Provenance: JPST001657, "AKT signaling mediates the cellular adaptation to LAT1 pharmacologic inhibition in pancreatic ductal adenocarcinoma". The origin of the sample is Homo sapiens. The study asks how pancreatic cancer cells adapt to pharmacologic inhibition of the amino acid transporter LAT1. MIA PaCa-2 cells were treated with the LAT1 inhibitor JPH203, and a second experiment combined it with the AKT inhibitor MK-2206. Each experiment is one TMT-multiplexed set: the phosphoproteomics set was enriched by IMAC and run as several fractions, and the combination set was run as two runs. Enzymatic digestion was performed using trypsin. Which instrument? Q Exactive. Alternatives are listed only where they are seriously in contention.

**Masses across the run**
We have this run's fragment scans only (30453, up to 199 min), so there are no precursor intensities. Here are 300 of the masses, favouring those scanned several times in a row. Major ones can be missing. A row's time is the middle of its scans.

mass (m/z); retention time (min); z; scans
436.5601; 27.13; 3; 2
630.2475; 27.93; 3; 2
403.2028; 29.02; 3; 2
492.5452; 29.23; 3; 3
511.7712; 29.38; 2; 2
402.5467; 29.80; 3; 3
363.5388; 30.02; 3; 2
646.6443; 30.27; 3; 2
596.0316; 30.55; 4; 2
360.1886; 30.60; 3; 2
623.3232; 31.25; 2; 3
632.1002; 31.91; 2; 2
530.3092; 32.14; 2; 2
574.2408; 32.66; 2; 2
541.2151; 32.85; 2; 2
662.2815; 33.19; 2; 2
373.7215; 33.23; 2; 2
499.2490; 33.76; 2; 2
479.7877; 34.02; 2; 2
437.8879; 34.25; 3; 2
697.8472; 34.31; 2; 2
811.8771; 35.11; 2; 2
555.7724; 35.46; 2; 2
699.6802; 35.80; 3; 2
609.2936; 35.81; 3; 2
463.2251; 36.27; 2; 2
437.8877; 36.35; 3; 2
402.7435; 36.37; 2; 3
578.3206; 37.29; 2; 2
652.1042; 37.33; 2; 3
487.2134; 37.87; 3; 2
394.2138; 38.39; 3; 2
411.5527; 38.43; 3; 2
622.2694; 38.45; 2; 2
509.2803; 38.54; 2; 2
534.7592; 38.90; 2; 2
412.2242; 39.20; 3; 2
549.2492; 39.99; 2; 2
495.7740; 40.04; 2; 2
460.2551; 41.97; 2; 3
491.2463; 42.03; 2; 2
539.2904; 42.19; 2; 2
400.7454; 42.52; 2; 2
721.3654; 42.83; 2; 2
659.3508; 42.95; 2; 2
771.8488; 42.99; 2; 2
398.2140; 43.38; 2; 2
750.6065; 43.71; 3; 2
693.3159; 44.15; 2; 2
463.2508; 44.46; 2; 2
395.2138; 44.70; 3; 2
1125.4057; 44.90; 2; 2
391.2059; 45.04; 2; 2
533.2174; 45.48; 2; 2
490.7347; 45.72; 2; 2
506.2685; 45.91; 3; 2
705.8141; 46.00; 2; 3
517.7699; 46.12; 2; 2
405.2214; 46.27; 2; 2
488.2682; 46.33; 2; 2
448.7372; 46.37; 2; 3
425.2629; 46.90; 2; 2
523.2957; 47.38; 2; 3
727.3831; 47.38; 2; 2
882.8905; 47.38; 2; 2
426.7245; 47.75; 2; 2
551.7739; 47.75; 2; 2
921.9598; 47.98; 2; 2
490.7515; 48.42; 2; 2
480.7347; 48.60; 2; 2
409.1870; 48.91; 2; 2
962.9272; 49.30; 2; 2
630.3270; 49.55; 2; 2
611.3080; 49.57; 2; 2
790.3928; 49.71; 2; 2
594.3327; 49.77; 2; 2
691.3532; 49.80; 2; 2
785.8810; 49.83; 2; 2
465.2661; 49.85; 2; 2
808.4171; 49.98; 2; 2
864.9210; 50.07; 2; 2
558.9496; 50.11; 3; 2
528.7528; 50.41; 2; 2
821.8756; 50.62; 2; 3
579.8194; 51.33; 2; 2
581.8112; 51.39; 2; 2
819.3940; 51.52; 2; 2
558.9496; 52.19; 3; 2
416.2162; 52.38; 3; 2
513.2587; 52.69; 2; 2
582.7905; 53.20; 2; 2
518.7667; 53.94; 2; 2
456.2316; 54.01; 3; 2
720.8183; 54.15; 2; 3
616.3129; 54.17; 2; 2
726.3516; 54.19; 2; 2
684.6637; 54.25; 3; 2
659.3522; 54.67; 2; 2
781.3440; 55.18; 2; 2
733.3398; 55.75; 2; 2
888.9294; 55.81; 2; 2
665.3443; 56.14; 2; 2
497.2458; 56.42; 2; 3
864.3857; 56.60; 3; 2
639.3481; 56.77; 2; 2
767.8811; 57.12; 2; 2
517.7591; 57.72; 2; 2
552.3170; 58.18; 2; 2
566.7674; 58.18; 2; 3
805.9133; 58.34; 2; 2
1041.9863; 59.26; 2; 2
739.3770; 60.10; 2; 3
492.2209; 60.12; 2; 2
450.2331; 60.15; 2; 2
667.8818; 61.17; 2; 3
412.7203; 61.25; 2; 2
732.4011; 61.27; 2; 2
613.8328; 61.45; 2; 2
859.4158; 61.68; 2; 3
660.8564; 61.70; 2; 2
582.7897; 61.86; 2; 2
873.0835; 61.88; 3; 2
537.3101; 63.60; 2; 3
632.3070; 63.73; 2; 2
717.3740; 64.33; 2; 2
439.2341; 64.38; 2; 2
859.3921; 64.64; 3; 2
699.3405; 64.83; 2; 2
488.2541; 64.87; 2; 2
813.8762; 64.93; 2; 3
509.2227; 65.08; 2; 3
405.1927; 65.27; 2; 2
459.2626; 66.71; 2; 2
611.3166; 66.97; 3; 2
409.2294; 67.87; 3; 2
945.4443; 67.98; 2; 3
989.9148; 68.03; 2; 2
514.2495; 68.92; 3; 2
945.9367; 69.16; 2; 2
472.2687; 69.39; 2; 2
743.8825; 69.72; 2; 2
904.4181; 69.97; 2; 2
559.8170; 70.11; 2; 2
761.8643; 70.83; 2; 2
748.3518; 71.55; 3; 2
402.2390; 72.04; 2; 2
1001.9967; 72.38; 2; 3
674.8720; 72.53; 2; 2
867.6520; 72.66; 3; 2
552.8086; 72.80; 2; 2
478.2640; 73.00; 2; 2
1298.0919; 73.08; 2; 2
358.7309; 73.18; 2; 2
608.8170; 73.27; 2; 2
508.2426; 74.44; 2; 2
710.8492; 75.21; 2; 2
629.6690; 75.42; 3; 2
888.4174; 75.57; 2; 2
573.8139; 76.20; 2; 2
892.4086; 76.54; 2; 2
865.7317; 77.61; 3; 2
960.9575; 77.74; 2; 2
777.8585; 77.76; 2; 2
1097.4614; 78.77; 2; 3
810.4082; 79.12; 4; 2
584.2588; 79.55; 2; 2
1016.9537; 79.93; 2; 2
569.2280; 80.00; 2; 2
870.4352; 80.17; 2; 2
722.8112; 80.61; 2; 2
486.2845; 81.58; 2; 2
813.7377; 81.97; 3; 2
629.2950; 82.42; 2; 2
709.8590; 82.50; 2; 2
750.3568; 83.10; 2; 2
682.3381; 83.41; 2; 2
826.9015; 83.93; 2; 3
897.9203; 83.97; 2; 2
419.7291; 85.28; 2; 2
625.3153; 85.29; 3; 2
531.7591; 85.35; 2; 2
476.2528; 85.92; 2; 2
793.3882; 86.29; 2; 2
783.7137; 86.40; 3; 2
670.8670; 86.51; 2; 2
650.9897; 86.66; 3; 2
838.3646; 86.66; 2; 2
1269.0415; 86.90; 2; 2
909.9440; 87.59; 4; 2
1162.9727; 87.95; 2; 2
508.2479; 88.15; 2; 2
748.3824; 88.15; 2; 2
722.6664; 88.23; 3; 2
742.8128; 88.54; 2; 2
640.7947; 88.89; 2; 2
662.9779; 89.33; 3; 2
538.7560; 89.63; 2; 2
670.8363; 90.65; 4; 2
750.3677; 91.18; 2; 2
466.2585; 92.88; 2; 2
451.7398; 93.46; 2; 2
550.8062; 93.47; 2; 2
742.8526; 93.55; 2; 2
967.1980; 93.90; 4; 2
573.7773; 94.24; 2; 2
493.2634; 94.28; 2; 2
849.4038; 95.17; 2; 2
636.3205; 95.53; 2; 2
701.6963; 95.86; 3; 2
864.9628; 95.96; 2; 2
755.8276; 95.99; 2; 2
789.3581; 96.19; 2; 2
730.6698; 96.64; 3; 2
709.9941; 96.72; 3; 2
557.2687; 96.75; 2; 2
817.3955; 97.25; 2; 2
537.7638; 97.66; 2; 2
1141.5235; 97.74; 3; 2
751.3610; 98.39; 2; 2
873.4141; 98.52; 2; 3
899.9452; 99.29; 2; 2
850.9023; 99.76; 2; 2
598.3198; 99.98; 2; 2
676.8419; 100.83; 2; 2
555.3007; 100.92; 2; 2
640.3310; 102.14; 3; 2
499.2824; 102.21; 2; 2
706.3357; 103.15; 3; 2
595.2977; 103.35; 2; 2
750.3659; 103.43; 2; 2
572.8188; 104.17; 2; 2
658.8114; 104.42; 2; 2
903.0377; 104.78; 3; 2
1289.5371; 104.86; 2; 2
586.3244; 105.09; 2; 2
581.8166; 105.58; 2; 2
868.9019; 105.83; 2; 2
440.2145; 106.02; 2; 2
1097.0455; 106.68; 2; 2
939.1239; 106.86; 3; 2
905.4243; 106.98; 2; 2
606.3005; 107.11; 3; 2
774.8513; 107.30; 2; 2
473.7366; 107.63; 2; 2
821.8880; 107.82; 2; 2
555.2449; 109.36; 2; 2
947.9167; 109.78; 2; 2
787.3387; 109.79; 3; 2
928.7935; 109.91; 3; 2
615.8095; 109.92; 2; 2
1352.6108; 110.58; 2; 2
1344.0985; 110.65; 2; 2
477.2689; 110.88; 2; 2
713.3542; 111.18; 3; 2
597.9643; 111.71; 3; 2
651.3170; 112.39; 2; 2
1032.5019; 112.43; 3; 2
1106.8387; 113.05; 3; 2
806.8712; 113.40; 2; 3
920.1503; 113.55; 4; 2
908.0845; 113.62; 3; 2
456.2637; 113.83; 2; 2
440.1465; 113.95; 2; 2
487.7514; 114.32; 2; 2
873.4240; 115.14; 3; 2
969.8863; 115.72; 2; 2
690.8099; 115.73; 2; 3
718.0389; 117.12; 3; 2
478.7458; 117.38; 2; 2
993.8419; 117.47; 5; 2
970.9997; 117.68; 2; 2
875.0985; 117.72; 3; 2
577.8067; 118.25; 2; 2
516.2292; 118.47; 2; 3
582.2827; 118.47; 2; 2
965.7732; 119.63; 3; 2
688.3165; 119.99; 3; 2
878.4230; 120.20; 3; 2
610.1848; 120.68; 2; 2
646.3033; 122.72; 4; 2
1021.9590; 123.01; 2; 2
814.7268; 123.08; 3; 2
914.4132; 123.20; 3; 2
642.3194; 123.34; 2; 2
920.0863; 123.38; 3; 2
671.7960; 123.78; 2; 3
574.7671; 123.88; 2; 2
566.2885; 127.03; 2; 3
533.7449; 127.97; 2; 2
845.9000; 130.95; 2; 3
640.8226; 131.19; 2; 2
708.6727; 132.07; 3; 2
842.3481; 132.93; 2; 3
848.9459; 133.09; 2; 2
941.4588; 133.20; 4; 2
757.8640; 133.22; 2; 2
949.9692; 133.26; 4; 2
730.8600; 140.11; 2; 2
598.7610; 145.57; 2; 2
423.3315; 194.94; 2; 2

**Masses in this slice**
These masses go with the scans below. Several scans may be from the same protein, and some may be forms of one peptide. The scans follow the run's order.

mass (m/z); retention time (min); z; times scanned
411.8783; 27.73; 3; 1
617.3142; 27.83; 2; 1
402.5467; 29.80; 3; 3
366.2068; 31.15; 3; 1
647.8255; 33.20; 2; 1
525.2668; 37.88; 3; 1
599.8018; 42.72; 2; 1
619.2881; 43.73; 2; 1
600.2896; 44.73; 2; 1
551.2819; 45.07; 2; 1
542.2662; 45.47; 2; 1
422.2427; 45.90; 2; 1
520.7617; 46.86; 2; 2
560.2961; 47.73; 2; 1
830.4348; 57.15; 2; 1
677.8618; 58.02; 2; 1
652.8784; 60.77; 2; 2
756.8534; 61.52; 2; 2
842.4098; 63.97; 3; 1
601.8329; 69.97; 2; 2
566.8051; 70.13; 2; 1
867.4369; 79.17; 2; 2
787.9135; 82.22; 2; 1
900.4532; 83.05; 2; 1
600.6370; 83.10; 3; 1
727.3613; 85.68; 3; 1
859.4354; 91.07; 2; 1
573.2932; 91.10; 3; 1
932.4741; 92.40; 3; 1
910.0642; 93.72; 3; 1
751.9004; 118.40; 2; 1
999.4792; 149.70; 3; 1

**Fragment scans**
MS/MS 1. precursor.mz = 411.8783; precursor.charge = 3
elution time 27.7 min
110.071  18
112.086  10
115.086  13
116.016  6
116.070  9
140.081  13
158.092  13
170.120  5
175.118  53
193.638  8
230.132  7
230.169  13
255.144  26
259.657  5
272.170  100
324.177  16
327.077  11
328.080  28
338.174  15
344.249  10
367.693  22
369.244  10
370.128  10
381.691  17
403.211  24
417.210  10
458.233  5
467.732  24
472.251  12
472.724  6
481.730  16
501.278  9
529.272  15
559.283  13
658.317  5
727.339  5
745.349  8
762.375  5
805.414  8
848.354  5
Matches:
* [+229.1629]-RC[+57.0215]ESAEPR - 99%
Marked peaks: y2 = 272.170, y1 = 175.118, y2-NH3 = 255.144, b4^2 = 381.691, b6^2 = 481.730, b3^2 = 338.174, b2-NH3 = 529.272, whole tag = 230.169, y5 = 559.283, y1-NH3 = 158.092, y4 = 472.251, b5^2 = 417.210, imm R-NH3 = 112.086, b4-NH3 = 745.349, b1^2 = 193.638, b6-H2O^2 = 472.724, b3-NH3 = 658.317, y7 = 848.354, b4 = 762.375

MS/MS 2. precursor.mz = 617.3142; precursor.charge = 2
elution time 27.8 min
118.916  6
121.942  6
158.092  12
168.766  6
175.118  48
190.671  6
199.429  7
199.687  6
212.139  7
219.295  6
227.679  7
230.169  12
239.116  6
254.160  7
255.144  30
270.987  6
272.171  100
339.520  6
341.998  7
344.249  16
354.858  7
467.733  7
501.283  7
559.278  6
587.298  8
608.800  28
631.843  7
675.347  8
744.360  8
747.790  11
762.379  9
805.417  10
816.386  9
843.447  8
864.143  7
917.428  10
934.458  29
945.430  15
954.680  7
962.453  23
The same neutral mass as scan 1, in a different charge state and at about the same time. Recurring here: scan 1's b4, y1, y2 and y5.
Matches:
* [+229.1629]-RC[+57.0215]ESAEPR - 95%
Marked peaks: y2 = 272.171, y1 = 175.118, y2-NH3 = 255.144, a6 = 934.458, parent-NH3^2 = 608.800, b6 = 962.453, b6-NH3 = 945.430, whole tag = 230.169, y1-NH3 = 158.092, b5-NH3 = 816.386, b4 = 762.379, b3 = 675.347, b4-H2O = 744.360, y2-H2O = 254.160, y5 = 559.278

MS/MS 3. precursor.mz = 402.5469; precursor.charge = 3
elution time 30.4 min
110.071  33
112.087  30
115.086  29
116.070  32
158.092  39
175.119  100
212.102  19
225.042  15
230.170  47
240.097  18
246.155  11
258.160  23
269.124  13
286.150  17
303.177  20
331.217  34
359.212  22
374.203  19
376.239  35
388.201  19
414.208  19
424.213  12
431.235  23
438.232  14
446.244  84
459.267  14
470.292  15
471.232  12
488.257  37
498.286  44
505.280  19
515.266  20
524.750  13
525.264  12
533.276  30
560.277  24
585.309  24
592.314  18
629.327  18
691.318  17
Matches:
* [+229.1629]-ERMEQQR - 99%
Marked peaks: y1 = 175.119, whole tag = 230.170, b2-NH3 = 498.286, y1-NH3 = 158.092, a1 = 331.217, imm R-NH3 = 112.087, y4 = 560.277, b2^2 = 258.160, y3 = 431.235, b1 = 359.212, y2 = 303.177, b4^2 = 388.201, y3-NH3 = 414.208, b3-NH3 = 629.327, y5 = 691.318, y2-NH3 = 286.150, y6^2 = 424.213

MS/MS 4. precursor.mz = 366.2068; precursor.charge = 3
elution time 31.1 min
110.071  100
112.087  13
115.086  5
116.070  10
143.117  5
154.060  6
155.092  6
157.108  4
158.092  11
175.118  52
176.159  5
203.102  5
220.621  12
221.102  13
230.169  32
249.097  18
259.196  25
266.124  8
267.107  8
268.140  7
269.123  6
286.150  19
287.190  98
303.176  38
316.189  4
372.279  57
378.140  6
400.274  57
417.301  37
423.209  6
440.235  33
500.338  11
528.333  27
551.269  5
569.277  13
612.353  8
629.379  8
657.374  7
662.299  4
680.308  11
Matches:
* [+229.1629]-GLQEHQR - 99%
Marked peaks: imm H = 110.071, b1 = 287.190, b2 = 400.274, a2 = 372.279, y1 = 175.118, y2 = 303.176, y3 = 440.235, whole tag = 230.169, b3 = 528.333, a1 = 259.196, y2-NH3 = 286.150, EH-H2O internal = 249.097, imm R-NH3 = 112.087, y4 = 569.277, y3^2 = 220.621, y5-NH3 = 680.308, a3 = 500.338, y1-NH3 = 158.092, HQ internal = 266.124, a4 = 629.379, EH internal = 267.107, b4 = 657.374, y3-NH3 = 423.209, y4-H2O = 551.269, y1-H2O = 157.108

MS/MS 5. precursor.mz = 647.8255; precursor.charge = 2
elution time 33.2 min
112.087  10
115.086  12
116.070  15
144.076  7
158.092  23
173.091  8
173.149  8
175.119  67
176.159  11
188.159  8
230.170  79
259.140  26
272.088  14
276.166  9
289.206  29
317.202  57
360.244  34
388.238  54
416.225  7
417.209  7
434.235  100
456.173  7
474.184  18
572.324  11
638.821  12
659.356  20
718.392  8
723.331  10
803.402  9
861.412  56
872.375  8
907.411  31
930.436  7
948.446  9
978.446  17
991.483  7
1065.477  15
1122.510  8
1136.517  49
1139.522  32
Matches:
* [+229.1629]-SAPSSSDSATR - 99%
Marked peaks: y4 = 434.235, whole tag = 230.170, y1 = 175.119, b1 = 317.202, b7 = 861.412, b2 = 388.238, a2 = 360.244, y9 = 907.411, a1 = 289.206, y2-NH3 = 259.140, y1-NH3 = 158.092, b5 = 659.356, PSSSD internal = 474.184, y10 = 978.446, parent-H2O^2 = 638.821, b4 = 572.324, y7 = 723.331, imm R-NH3 = 112.087, b8 = 948.446, y2 = 276.166, AT internal = 173.091, y4-NH3 = 417.209, b8-H2O = 930.436, y4-H2O = 416.225

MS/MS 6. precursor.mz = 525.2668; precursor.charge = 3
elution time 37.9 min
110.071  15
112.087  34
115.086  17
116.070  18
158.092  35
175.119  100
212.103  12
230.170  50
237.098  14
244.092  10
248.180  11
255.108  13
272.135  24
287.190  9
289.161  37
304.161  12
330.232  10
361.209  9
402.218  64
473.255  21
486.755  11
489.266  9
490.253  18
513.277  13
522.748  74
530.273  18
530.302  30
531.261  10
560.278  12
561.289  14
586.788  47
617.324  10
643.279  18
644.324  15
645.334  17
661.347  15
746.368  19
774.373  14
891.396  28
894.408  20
Matches:
* [+229.1629]-GDAGNREDQINR - 99%
Marked peaks: y1 = 175.119, b8^2 = 522.748, b2 = 402.218, whole tag = 230.170, y2 = 289.161, y1-NH3 = 158.092, imm R-NH3 = 112.087, y4 = 530.302, y2-NH3 = 272.135, b3 = 473.255, b4 = 530.273, y5 = 645.334, b5 = 644.324, y6 = 774.373, y4-NH3 = 513.277, DQ internal = 244.092, b1 = 287.190

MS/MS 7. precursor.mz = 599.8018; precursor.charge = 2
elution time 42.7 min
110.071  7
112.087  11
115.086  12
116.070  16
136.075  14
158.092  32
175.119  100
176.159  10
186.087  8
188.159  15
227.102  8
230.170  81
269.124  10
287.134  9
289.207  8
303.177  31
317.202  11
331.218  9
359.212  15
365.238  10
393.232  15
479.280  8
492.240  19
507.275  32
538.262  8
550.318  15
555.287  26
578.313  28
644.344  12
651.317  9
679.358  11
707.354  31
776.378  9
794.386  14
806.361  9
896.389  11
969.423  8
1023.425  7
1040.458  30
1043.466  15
Matches:
* [+229.1629]-YNAESTER - 99%
Marked peaks: y1 = 175.119, whole tag = 230.170, b2 = 507.275, y1-NH3 = 158.092, b4 = 707.354, b3 = 578.313, y4 = 492.240, b1 = 393.232, a3 = 550.318, b5 = 794.386, imm Y = 136.075, imm R-NH3 = 112.087, a4 = 679.358, a1 = 365.238, y7 = 806.361, b5-H2O = 776.378, y2-NH3 = 287.134, NA internal = 186.087, a2 = 479.280

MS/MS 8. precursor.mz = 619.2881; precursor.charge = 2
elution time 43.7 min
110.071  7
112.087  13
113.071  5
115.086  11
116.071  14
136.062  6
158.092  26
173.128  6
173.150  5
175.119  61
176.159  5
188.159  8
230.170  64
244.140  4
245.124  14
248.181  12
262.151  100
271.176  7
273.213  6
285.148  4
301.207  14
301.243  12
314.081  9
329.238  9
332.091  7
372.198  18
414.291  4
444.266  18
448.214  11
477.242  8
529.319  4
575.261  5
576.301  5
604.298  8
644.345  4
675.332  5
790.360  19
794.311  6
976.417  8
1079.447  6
Matches:
* [+229.1629]-VDC[+57.0215]ADADSR - 99%
Marked peaks: y2 = 262.151, whole tag = 230.170, y1 = 175.119, y1-NH3 = 158.092, b5 = 790.360, b2 = 444.266, y2-NH3 = 245.124, imm R-NH3 = 112.087, a1 = 301.243, y4 = 448.214, b1 = 329.238, b7 = 976.417, b3 = 604.298, y7 = 794.311, b4 = 675.332, a3 = 576.301, y2-H2O = 244.140

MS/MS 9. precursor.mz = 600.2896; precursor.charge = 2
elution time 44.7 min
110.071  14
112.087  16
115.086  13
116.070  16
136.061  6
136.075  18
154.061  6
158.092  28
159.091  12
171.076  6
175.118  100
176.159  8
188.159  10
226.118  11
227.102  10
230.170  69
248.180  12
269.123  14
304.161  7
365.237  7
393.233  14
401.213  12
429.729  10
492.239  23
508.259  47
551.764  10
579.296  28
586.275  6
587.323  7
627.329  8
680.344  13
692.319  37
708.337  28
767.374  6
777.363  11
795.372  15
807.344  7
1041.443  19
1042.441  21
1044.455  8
Relative to scan 7, this peptide measures about 0.98 Da heavier. The peaks in common include scan 7's b1, y1 and y4. Shifted by that mass: scan 7's b2 to 508.259, b3 to 579.296, b4 to 708.337, b5 to 795.372, y7 to 807.344.
Matches:
* [+229.1629]-YN[+0.9840]AESTER - 99%
Marked peaks: y1 = 175.118, whole tag = 230.170, b2 = 508.259, y6 = 692.319, b3 = 579.296, b4 = 708.337, y1-NH3 = 158.092, y4 = 492.239, imm Y = 136.075, imm R-NH3 = 112.087, b5 = 795.372, b1 = 393.233, a4 = 680.344, b5-H2O = 777.363, y2 = 304.161, y7 = 807.344, a1 = 365.237, a5 = 767.374

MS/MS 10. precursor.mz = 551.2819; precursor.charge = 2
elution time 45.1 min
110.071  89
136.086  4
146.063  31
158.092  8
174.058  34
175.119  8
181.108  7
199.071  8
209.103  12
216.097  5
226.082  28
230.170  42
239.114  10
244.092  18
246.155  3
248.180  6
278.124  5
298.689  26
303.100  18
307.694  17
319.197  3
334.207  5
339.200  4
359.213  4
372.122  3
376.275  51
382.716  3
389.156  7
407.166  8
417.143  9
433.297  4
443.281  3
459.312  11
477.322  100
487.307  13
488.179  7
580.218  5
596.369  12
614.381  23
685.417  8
Matches:
* [+42.0106]-MENAHTK[+229.1629] - 99%
Marked peaks: y2 = 477.322, imm H = 110.071, y1 = 376.275, whole tag = 230.170, b1 = 174.058, a1 = 146.063, EN-H2O internal = 226.082, y3 = 614.381, b2 = 303.100, EN internal = 244.092, y3-H2O = 596.369, AH internal = 209.103, y2-H2O = 459.312, HT internal = 239.114, b3 = 417.143, y4 = 685.417, b4 = 488.179, AH-CO internal = 181.108, y4-H2O^2 = 334.207, EN-CO internal = 216.097

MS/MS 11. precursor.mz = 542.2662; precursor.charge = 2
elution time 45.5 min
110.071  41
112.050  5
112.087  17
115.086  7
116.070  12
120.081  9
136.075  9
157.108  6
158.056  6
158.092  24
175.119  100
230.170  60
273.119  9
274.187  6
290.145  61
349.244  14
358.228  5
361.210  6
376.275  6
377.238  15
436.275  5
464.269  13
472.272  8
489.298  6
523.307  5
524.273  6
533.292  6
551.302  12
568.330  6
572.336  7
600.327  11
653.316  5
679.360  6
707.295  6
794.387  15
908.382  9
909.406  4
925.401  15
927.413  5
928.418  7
Matches:
* [+229.1629]-FSSQDDR - 99%
Marked peaks: y1 = 175.119, y2 = 290.145, whole tag = 230.170, y1-NH3 = 158.092, imm R-NH3 = 112.087, b5 = 794.387, b1 = 377.238, a1 = 349.244, b2 = 464.269, b3 = 551.302, y2-NH3 = 273.119, imm F = 120.081, y6 = 707.295, b3-H2O = 533.292, y1-H2O = 157.108, b4 = 679.360, a2 = 436.275, a3 = 523.307, b6 = 909.406

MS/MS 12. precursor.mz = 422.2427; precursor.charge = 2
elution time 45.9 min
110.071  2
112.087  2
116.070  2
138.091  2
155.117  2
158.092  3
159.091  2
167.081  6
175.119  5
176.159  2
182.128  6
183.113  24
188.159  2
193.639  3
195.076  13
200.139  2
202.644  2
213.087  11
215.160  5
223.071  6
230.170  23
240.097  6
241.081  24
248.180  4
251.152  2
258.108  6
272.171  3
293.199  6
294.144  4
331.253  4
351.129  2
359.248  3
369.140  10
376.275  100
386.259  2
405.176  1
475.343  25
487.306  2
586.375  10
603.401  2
Matches:
* [+42.0106]-SQVGRVR - 45%
* something unlisted - 55%
Marked peaks: b2-NH3 = 241.081, y5 = 586.375, b2-H2O = 240.097, b2 = 258.108, y1 = 175.119, y1-NH3 = 158.092, y4 = 487.306, imm R-NH3 = 112.087

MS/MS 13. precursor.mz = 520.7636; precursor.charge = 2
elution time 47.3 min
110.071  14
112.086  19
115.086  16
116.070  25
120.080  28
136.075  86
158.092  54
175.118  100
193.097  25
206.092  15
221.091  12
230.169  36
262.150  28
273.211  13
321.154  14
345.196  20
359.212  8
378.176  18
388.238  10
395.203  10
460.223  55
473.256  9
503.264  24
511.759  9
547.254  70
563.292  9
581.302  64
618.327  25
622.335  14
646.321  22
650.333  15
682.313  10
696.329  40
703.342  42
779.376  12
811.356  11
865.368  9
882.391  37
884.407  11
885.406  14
Matches:
* [+229.1629]-DDSVGYR - 99%
Marked peaks: y1 = 175.118, imm Y = 136.075, b3 = 547.254, y5 = 581.302, b2 = 460.223, y1-NH3 = 158.092, b5 = 703.342, y6 = 696.329, whole tag = 230.169, GY-CO internal = 193.097, a4 = 618.327, b4 = 646.321, b1 = 345.196, imm R-NH3 = 112.086, y3-NH3 = 378.176, y2-NH3 = 321.154, GY internal = 221.091, y3 = 395.203, y5-H2O = 563.292, parent-H2O^2 = 511.759

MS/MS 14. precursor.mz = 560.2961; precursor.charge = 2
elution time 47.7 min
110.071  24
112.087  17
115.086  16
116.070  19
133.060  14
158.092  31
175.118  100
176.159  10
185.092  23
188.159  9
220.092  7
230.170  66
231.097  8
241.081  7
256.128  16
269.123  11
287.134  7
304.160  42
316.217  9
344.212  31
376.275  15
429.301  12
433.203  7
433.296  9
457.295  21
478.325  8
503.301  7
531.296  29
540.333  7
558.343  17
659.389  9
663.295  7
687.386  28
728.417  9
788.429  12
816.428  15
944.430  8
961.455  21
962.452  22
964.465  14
Matches:
* [+229.1629]-NLTEEER - 99%
Marked peaks: y1 = 175.118, whole tag = 230.170, y2 = 304.160, b1 = 344.212, y1-NH3 = 158.092, b4 = 687.386, b2 = 457.295, imm R-NH3 = 112.087, b3 = 558.343, b5 = 816.428, a5 = 788.429, a2 = 429.301, a4 = 659.389, a1 = 316.217, TE internal = 231.097, y5 = 663.295, y2-NH3 = 287.134, y3 = 433.203, b3-H2O = 540.333

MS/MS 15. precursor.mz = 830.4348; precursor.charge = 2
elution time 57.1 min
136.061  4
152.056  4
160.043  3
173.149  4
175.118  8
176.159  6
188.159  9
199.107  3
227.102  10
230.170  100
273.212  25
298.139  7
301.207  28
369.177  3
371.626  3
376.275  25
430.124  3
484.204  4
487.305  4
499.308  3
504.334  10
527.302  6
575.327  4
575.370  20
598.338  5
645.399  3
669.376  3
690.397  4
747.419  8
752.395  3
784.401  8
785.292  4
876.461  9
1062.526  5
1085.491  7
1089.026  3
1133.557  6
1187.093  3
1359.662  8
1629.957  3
Matches:
* [+229.1629]-APEAADEGDAQK[+229.1629] - 99%
Marked peaks: whole tag = 230.170, b1 = 301.207, y1 = 376.275, a1 = 273.212, y3 = 575.370, y2 = 504.334, PE internal = 227.102, y6 = 876.461, y11 = 1359.662, y5 = 747.419, b6 = 784.401, PEA internal = 298.139, b9 = 1085.491, b3 = 527.302, y9 = 1133.557, y8 = 1062.526, b4 = 598.338, y2-NH3 = 487.305, y4 = 690.397, PEAAD internal = 484.204, a3 = 499.308, b5 = 669.376, PEAA internal = 369.177, PE-CO internal = 199.107

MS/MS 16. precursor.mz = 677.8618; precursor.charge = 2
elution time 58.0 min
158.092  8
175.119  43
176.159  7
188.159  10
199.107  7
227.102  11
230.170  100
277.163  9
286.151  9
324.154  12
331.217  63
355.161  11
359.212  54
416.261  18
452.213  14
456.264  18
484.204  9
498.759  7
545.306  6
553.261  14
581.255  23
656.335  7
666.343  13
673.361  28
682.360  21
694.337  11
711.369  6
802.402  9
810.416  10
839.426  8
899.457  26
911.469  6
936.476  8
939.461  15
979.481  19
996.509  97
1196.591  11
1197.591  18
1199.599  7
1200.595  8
Matches:
* [+229.1629]-EPPEQELQR - 99%
Marked peaks: whole tag = 230.170, y8 = 996.509, a1 = 331.217, b1 = 359.212, y1 = 175.119, y5 = 673.361, y7 = 899.457, PPEQE internal = 581.255, b4 = 682.360, y8-NH3 = 979.481, y3 = 416.261, b2 = 456.264, b6 = 939.461, PPEQ internal = 452.213, PPE internal = 324.154, PPEQEL internal = 694.337, PE internal = 227.102, PEQ internal = 355.161, b5 = 810.416, y2-NH3 = 286.151, y6 = 802.402, PEQE internal = 484.204, y1-NH3 = 158.092, y8^2 = 498.759, PE-CO internal = 199.107, y5-NH3 = 656.335, a6 = 911.469, y4 = 545.306

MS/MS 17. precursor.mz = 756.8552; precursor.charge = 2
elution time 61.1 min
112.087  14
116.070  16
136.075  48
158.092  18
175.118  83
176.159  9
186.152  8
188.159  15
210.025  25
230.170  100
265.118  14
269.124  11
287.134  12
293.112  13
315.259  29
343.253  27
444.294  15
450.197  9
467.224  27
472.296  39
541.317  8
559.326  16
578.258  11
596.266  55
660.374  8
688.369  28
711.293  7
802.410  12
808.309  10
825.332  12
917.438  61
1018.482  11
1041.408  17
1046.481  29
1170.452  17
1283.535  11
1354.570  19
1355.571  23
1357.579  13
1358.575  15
Matches:
* [+229.1629]-LESENDEYER - 99%
Marked peaks: whole tag = 230.170, y1 = 175.118, b6 = 917.438, y4 = 596.266, imm Y = 136.075, b2 = 472.296, b7 = 1046.481, a1 = 315.259, b4 = 688.369, y3 = 467.224, b1 = 343.253, y1-NH3 = 158.092, y9 = 1170.452, y8 = 1041.408, b3 = 559.326, imm R-NH3 = 112.087, EY-CO internal = 265.118, EY internal = 293.112, b5 = 802.410, y6 = 825.332, y2-NH3 = 287.134, a7 = 1018.482, y4-H2O = 578.258, y6-NH3 = 808.309, y3-NH3 = 450.197, a4 = 660.374, b3-H2O = 541.317, y5 = 711.293

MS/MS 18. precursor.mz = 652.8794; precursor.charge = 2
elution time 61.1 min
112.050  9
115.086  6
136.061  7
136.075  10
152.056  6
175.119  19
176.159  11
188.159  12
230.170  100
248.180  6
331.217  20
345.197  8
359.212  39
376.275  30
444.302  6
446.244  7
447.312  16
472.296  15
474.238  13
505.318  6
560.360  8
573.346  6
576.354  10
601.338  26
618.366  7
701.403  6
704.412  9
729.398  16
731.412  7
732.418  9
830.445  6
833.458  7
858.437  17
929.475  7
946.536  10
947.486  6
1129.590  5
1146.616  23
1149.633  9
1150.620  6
Matches:
* [+229.1629]-ELEQEAK[+229.1629] - 95%
Marked peaks: whole tag = 230.170, b1 = 359.212, y1 = 376.275, b3 = 601.338, a1 = 331.217, b5 = 858.437, y2 = 447.312, b4 = 729.398, b2 = 472.296, y3 = 576.354, y6 = 946.536, y4 = 704.412, b6 = 929.475, y5 = 833.458, a2 = 444.302, a3 = 573.346, a4 = 701.403, a5 = 830.445

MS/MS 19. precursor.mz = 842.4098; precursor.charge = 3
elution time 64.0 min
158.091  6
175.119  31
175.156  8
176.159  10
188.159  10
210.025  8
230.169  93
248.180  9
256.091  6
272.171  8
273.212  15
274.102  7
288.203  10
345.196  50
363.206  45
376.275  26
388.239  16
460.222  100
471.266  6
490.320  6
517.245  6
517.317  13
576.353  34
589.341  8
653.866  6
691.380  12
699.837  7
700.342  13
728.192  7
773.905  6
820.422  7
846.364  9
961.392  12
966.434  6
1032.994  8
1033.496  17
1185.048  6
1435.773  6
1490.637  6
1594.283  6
Matches:
* [+229.1629]-DN[+0.9840]GEAEDQEEK[+229.1629]EDAEK[+229.1629] picked at isotope +1 - 90%
Marked peaks: b2 = 460.222, whole tag = 230.169, b1 = 345.196, y3 = 576.353, y1 = 376.275, y14^2 isotope = 1033.496, b7 = 961.392, y4 = 691.380, b6 = 846.364, y14^2 = 1032.994, y6^2 = 589.341, y5 = 820.422, y9-NH3^2 = 773.905, y7^2 = 653.866, b3 = 517.245, y8 = 1435.773

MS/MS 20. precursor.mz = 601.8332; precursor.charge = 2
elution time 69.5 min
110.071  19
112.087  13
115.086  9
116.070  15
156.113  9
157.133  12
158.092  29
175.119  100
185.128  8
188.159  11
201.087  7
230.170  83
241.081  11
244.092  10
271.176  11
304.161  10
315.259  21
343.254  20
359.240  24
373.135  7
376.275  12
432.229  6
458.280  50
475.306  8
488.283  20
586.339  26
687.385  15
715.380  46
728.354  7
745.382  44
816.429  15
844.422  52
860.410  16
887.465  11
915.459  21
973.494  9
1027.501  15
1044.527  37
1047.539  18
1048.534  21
Matches:
* [+229.1629]-LDQEEALR - 99%
Marked peaks: y1 = 175.119, whole tag = 230.170, b5 = 844.422, b2 = 458.280, b4 = 715.380, y6 = 745.382, y1-NH3 = 158.092, b3 = 586.339, y3 = 359.240, b6 = 915.459, a1 = 315.259, b1 = 343.254, y4 = 488.283, y7 = 860.410, a5 = 816.429, a4 = 687.385, imm R-NH3 = 112.087, AL-CO internal = 157.133, a6 = 887.465, y2-NH3 = 271.176, DQ internal = 244.092, AL internal = 185.128, y6-NH3 = 728.354, DQE internal = 373.135, EA internal = 201.087

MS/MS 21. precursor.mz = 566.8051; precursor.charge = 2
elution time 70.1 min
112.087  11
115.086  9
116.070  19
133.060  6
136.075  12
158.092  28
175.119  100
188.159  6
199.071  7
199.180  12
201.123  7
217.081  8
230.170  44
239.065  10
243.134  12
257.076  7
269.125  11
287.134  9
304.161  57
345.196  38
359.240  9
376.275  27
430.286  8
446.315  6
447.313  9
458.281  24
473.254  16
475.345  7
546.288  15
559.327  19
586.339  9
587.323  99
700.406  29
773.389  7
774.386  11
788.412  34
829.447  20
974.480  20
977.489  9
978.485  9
Matches:
* [+229.1629]-DLEIEER - 99%
Marked peaks: y1 = 175.119, b3 = 587.323, y2 = 304.161, whole tag = 230.170, b1 = 345.196, y6 = 788.412, b4 = 700.406, y1-NH3 = 158.092, b2 = 458.281, b5 = 829.447, a3 = 559.327, y4 = 546.288, LE internal = 243.134, imm R-NH3 = 112.087, y2-NH3 = 287.134, a2 = 430.286

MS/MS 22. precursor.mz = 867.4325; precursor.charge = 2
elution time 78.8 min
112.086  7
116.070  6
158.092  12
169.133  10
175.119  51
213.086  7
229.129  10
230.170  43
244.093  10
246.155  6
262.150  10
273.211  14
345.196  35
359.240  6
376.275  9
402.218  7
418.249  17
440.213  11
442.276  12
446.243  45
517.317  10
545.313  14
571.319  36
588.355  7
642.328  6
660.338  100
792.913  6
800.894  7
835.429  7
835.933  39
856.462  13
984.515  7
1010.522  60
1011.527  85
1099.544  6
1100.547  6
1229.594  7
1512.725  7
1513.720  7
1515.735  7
Matches:
* [+229.1629]-DTVDPVQDEM[+15.9949]LAR - 99%
Marked peaks: b4 = 660.338, y9-CH4SO = 1010.522, y1 = 175.119, b2 = 446.243, whole tag = 230.170, y5-CH4SO = 571.319, b1 = 345.196, a2 = 418.249, b3 = 545.313, b6 = 856.462, y4-CH4SO = 442.276, y1-NH3 = 158.092, DPVQ internal = 440.213, QD internal = 244.093, a3 = 517.317, y2-NH3 = 229.129, DP internal = 213.086, b7 = 984.515, imm R-NH3 = 112.086, parent-CH4SO^2 = 835.429, b8 isotope = 1100.547, b4-H2O = 642.328, y2 = 246.155, y3 = 359.240, b8 = 1099.544

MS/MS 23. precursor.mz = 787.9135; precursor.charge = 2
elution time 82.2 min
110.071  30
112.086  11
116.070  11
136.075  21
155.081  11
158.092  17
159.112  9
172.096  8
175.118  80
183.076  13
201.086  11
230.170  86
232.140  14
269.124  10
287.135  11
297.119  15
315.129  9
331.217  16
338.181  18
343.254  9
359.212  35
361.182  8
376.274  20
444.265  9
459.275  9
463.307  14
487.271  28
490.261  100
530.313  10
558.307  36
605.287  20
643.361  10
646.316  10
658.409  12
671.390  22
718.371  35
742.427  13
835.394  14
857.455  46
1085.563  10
Matches:
* [+229.1629]-EQALADLN[+0.9840]SVER - 99%
Marked peaks: y4 = 490.261, whole tag = 230.170, y1 = 175.118, b6 = 857.455, b3 = 558.307, b1 = 359.212, y6 = 718.371, b2 = 487.271, b4 = 671.390, y5 = 605.287, y1-NH3 = 158.092, a1 = 331.217, b5 = 742.427, y2-NH3 = 287.135, imm R-NH3 = 112.086, b8 = 1085.563, a3 = 530.313, a2 = 459.275

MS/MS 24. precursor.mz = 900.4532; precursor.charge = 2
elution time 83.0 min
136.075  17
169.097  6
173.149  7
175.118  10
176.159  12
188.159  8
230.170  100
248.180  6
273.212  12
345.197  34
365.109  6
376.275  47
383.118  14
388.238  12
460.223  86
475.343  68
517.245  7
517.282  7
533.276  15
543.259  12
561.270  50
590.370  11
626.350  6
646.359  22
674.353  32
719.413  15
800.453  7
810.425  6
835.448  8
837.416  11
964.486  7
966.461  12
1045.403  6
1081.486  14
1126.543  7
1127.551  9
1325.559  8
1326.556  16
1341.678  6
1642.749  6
Matches:
* [+229.1629]-DDTIYEDEDVK[+229.1629] - 99%
Marked peaks: whole tag = 230.170, b2 = 460.223, y2 = 475.343, b3 = 561.270, y1 = 376.275, b1 = 345.197, b4 = 674.353, a4 = 646.359, imm Y = 136.075, a3 = 533.276, y4 = 719.413, b7 = 1081.486, b6 = 966.461, b3-H2O = 543.259, y3 = 590.370, b5 = 837.416, y7 isotope = 1127.551, b9 = 1325.559, y7 = 1126.543

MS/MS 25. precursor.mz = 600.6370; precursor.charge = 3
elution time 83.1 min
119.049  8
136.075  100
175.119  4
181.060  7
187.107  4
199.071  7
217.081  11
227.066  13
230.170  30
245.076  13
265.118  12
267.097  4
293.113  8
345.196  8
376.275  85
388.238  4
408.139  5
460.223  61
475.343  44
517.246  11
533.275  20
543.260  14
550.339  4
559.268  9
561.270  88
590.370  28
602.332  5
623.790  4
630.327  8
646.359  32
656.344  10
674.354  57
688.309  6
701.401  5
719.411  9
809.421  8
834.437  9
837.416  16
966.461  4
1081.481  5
Same neutral mass as scan 24, in a different charge state and at about the same time. The peaks in common include scan 24's b4, b5, b6, b7, y1, y2, y3 and y4.
Matches:
* [+229.1629]-DDTIYEDEDVK[+229.1629] - 99%
Marked peaks: imm Y = 136.075, b3 = 561.270, y1 = 376.275, b2 = 460.223, b4 = 674.354, y2 = 475.343, a4 = 646.359, whole tag = 230.170, y3 = 590.370, a3 = 533.275, b5 = 837.416, b3-H2O = 543.260, ED-H2O internal = 227.066, ED internal = 245.076, YE-CO internal = 265.118, DT internal = 217.081, b4-H2O = 656.344, y4 = 719.411, y5 = 834.437, b1 = 345.196, a5 = 809.421, YE internal = 293.113, DT-H2O internal = 199.071, b7 = 1081.481, y4-H2O = 701.401, YED internal = 408.139, b6 = 966.461

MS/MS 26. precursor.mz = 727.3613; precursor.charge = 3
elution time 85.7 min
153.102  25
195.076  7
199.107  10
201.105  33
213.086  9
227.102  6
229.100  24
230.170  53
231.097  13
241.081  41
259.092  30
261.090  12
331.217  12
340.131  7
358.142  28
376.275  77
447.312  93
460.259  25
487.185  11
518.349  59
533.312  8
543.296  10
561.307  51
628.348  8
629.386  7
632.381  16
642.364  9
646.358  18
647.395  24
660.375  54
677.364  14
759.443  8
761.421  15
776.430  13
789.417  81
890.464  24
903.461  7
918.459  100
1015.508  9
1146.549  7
Matches:
* [+229.1629]-TETVEEPMEEEEAAK[+229.1629] - 99%
Marked peaks: b6 = 918.459, y2 = 447.312, b5 = 789.417, y1 = 376.275, y3 = 518.349, b4 = 660.375, whole tag = 230.170, b3 = 561.307, EE-H2O internal = 241.081, PM-CO internal = 201.105, EE internal = 259.092, EPM internal = 358.142, b2 = 460.259, PM internal = 229.100, a6 = 890.464, y4 = 647.395, a4 = 632.381, a5 = 761.421, y5 = 776.430, ET internal = 231.097, b1 = 331.217, ME internal = 261.090, EEPM internal = 487.185, b3-H2O = 543.296, EP-CO internal = 199.107, b7 = 1015.508, b4-H2O = 642.364, ET-H2O internal = 213.086, a3 = 533.312, EPM-H2O internal = 340.131, y4-H2O = 629.386, b8 = 1146.549, EP internal = 227.102

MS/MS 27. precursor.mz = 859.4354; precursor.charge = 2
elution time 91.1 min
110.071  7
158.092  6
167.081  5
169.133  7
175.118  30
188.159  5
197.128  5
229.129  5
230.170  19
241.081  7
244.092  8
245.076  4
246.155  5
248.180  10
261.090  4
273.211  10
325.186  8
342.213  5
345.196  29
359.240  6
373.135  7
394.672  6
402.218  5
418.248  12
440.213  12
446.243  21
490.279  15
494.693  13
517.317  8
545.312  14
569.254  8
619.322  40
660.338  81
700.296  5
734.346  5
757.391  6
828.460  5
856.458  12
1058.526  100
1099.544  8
Relative to scan 22, this peptide measures about 15.99 Da lighter. Shared peaks include scan 22's b2, b3, b4, b6, b8, y1, y2 and y3.
Matches:
* [+229.1629]-DTVDPVQDEMLAR - 99%
Marked peaks: y9 = 1058.526, b4 = 660.338, y5 = 619.322, y1 = 175.118, b1 = 345.196, b2 = 446.243, whole tag = 230.170, y4 = 490.279, b3 = 545.312, b6 = 856.458, a2 = 418.248, DPVQ internal = 440.213, QD internal = 244.092, PVQ internal = 325.186, b8 = 1099.544, PVQDE internal = 569.254, a3 = 517.317, QDE internal = 373.135, PV-CO internal = 169.133, y1-NH3 = 158.092, b5 = 757.391, y3 = 359.240, y6 = 734.346, a6 = 828.460, y2-NH3 = 229.129, PV internal = 197.128, PVQDEM internal = 700.296, y3-NH3 = 342.213, y2 = 246.155, EM internal = 261.090, DE internal = 245.076

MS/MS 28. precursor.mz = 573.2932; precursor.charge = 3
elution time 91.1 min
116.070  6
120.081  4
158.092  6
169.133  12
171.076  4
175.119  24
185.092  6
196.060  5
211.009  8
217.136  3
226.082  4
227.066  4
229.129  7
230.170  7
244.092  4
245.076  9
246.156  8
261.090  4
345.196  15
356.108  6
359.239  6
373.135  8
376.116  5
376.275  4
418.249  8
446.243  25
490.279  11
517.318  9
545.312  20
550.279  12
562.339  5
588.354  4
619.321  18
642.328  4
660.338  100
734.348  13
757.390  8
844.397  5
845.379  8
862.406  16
The same neutral mass as scan 27, in a different charge state and at about the same time. Recurring here: scan 27's b4, b5, y1, y2, y3, y4, y5 and y6.
Matches:
* [+229.1629]-DTVDPVQDEMLAR - 99%
Marked peaks: b4 = 660.338, b2 = 446.243, y1 = 175.119, b3 = 545.312, y5 = 619.321, y7 = 862.406, b1 = 345.196, y6 = 734.348, y4 = 490.279, a3 = 517.318, DE internal = 245.076, y2 = 246.156, a2 = 418.249, y7-NH3 = 845.379, b5 = 757.390, QDE internal = 373.135, y2-NH3 = 229.129, whole tag = 230.170, y3 = 359.239, y1-NH3 = 158.092, y7-H2O = 844.397, DEM internal = 376.116, QD internal = 244.092, DE-H2O internal = 227.066, EM internal = 261.090, b4-H2O = 642.328

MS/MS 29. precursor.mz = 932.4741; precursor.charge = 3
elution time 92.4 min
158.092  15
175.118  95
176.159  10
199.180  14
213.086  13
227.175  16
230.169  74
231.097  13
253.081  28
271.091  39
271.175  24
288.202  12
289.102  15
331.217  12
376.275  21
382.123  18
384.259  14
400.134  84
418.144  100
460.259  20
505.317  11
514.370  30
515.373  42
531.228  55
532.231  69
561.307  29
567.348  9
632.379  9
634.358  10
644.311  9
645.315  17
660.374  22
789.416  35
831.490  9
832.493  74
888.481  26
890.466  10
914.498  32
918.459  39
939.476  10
Against scan 26, the neutral mass is about 615.34 Da heavier. Recurring here: that scan's b1, b2, b3, b4, b5, b6 and y1.
Matches:
* [+229.1629]-TETVEEPMEEEEAAK[+229.1629]EEK[+229.1629] - 99%
Marked peaks: whole tag = 230.169, b6 = 918.459, b5 = 789.416, b3 = 561.307, b4 = 660.374, y1 = 376.275, b2 = 460.259, b1 = 331.217, y2 = 505.317, a6 = 890.466, y12^2 = 939.476, y3 = 634.358, a4 = 632.379, y6^2 = 567.348

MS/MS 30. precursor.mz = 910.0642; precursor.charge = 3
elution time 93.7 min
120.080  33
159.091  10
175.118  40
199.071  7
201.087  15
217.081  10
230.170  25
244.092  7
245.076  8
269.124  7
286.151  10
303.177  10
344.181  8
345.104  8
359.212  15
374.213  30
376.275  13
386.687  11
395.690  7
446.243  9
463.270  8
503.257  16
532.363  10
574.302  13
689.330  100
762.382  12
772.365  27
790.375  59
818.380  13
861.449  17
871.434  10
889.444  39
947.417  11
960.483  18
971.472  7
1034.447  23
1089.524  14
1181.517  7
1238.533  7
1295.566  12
Matches:
* [+229.1629]-ESQDTVAENDDGGFSEEWEAQR - 99%
Marked peaks: b4 = 689.330, b5 = 790.375, y1 = 175.118, b6 = 889.444, imm F = 120.080, y3 = 374.213, b5-H2O = 772.365, whole tag = 230.170, y8 = 1034.447, b7 = 960.483, a6 = 861.449, y4 = 503.257, b1 = 359.212, AE internal = 201.087, b8 = 1089.524, y6 = 818.380, b3 = 574.302, y11 = 1295.566, a5 = 762.382, y7 = 947.417, y2 = 303.177, b6-H2O = 871.434, DT internal = 217.081, imm W = 159.091, y2-NH3 = 286.151, b2 = 446.243, NDD internal = 345.104, QD internal = 244.092, y9 = 1181.517, DT-H2O internal = 199.071, y10 = 1238.533

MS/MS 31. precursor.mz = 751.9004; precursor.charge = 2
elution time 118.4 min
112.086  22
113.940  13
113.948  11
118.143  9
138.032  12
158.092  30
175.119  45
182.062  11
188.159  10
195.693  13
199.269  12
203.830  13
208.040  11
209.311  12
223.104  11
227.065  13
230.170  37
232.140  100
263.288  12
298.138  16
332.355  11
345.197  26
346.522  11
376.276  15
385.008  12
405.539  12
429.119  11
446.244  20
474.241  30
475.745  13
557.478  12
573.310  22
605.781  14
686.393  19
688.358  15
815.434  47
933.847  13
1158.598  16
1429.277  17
Matches:
* [+229.1629]-DEVLEVLEDGR - 85%
* something unlisted - 15%
Marked peaks: y2 = 232.140, b5 = 815.434, y1 = 175.119, whole tag = 230.170, y1-NH3 = 158.092, b2 = 474.241, b1 = 345.197, b3 = 573.310, imm R-NH3 = 112.086, a2 = 446.244, b4 = 686.393, y10 = 1158.598, y6 = 688.358

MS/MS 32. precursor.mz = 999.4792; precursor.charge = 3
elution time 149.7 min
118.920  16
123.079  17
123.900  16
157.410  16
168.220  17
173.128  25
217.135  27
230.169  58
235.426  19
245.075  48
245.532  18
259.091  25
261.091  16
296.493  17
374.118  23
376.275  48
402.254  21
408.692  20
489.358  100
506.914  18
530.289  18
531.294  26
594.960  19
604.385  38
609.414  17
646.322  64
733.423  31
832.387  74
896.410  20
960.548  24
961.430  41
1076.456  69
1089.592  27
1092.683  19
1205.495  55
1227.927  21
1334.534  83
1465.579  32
Matches:
* [+229.1629]-ATEDGEEDEEMIESIENLEDLK[+229.1629] - 99%
Marked peaks: y2 = 489.358, b10 = 1334.534, b6 = 832.387, b8 = 1076.456, b4 = 646.322, whole tag = 230.169, b9 = 1205.495, y1 = 376.275, ED internal = 245.075, b7 = 961.430, y3 = 604.385, b11 = 1465.579, y4 = 733.423, y7 = 1089.592, b3 = 531.294, EE internal = 259.091, y6 = 960.548, EED internal = 374.118, b2 = 402.254, EM internal = 261.091

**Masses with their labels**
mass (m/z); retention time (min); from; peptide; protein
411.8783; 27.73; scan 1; [+229.1629]-RC[+57.0215]ESAEPR; PRPF6
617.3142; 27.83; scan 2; [+229.1629]-RC[+57.0215]ESAEPR; PRPF6
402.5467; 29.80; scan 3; [+229.1629]-ERMEQQR; PNISR
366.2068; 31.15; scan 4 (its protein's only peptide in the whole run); [+229.1629]-GLQEHQR; MPV17 (rests on one peptide)
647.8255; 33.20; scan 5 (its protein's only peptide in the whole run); [+229.1629]-SAPSSSDSATR; PPP6R1 (rests on one peptide)
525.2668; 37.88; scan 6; [+229.1629]-GDAGNREDQINR; RPL7
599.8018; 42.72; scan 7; [+229.1629]-YNAESTER; PSEN1
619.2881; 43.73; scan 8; [+229.1629]-VDC[+57.0215]ADADSR; ANKRD50
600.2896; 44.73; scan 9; [+229.1629]-YN[+0.9840]AESTER; PSEN1
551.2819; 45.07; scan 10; [+42.0106]-MENAHTK[+229.1629]; ATP2A2
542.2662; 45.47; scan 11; [+229.1629]-FSSQDDR; PNISR
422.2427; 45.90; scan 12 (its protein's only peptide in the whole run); [+42.0106]-SQVGRVR (only a guess); FER1L6-AS2, if the peptide is right (rests on one peptide)
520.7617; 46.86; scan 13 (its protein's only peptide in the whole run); [+229.1629]-DDSVGYR; EMC1 (rests on one peptide)
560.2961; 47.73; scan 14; [+229.1629]-NLTEEER; MFAP1
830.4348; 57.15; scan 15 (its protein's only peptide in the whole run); [+229.1629]-APEAADEGDAQK[+229.1629]; HOXB8 (rests on one peptide)
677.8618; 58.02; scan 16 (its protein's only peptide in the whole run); [+229.1629]-EPPEQELQR; RP9 (rests on one peptide)
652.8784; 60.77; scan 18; [+229.1629]-ELEQEAK[+229.1629]; MFAP1 (or a close relative)
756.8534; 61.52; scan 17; [+229.1629]-LESENDEYER; PRPF6
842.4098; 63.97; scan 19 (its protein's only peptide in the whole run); [+229.1629]-DN[+0.9840]GEAEDQEEK[+229.1629]EDAEK[+229.1629] picked at isotope +1; SRPK2 (rests on one peptide)
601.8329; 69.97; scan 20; [+229.1629]-LDQEEALR; ANKRD50
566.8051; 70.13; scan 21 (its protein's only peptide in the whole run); [+229.1629]-DLEIEER; ANKRD11 (rests on one peptide)
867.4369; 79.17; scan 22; [+229.1629]-DTVDPVQDEM[+15.9949]LAR; MCM2
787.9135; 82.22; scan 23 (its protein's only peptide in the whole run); [+229.1629]-EQALADLN[+0.9840]SVER; TACC1 (rests on one peptide)
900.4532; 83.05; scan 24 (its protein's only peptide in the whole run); [+229.1629]-DDTIYEDEDVK[+229.1629]; UQCRB (rests on one peptide)
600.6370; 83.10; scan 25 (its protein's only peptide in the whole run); [+229.1629]-DDTIYEDEDVK[+229.1629]; UQCRB (rests on one peptide)
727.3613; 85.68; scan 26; [+229.1629]-TETVEEPMEEEEAAK[+229.1629]; HSP90B1
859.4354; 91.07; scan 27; [+229.1629]-DTVDPVQDEMLAR; MCM2
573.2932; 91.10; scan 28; [+229.1629]-DTVDPVQDEMLAR; MCM2
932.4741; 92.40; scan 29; [+229.1629]-TETVEEPMEEEEAAK[+229.1629]EEK[+229.1629]; HSP90B1
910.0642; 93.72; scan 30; [+229.1629]-ESQDTVAENDDGGFSEEWEAQR; PSEN1
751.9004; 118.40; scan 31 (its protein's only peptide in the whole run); [+229.1629]-DEVLEVLEDGR; EPS8L2 (rests on one peptide)
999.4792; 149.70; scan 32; [+229.1629]-ATEDGEEDEEMIESIENLEDLK[+229.1629]; MCM2

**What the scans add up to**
- Scans 1, 2 and 17: 2 peptides of Pre-mRNA-processing factor 6 (PRPF6, O94906). These scans cover residues 651-660 and 900-907 of its 941 residues.
- Scans 3 and 11: 2 peptides of Arginine/serine-rich protein PNISR (PNISR, Q8TF01). These scans cover residues 254-260 and 704-710 of its 805 residues.
- Scans 7, 9 and 30: 2 peptides of Presenilin-1 (PSEN1, P49768). These scans cover residues 315-344 of its 467 residues.
- Scans 8 and 20: 2 peptides of Ankyrin repeat domain-containing protein 50 (ANKRD50, Q9ULJ7). These scans cover residues 274-281 and 637-645 of its 1429 residues.
- Scans 14 and 18: 2 peptides of Microfibrillar-associated protein 1 (MFAP1, P55081). These scans cover residues 224-230 and 309-315 of its 439 residues. 1 of the peptides could also come from a close relative.
- Scans 22, 27, 28 and 32: 2 peptides of DNA replication licensing factor MCM2 (MCM2, P49736). These scans cover residues 157-178 and 665-677 of its 904 residues.
- Scans 26 and 29: 2 peptides of Endoplasmin (HSP90B1, P14625). These scans cover residues 286-303 of its 803 residues.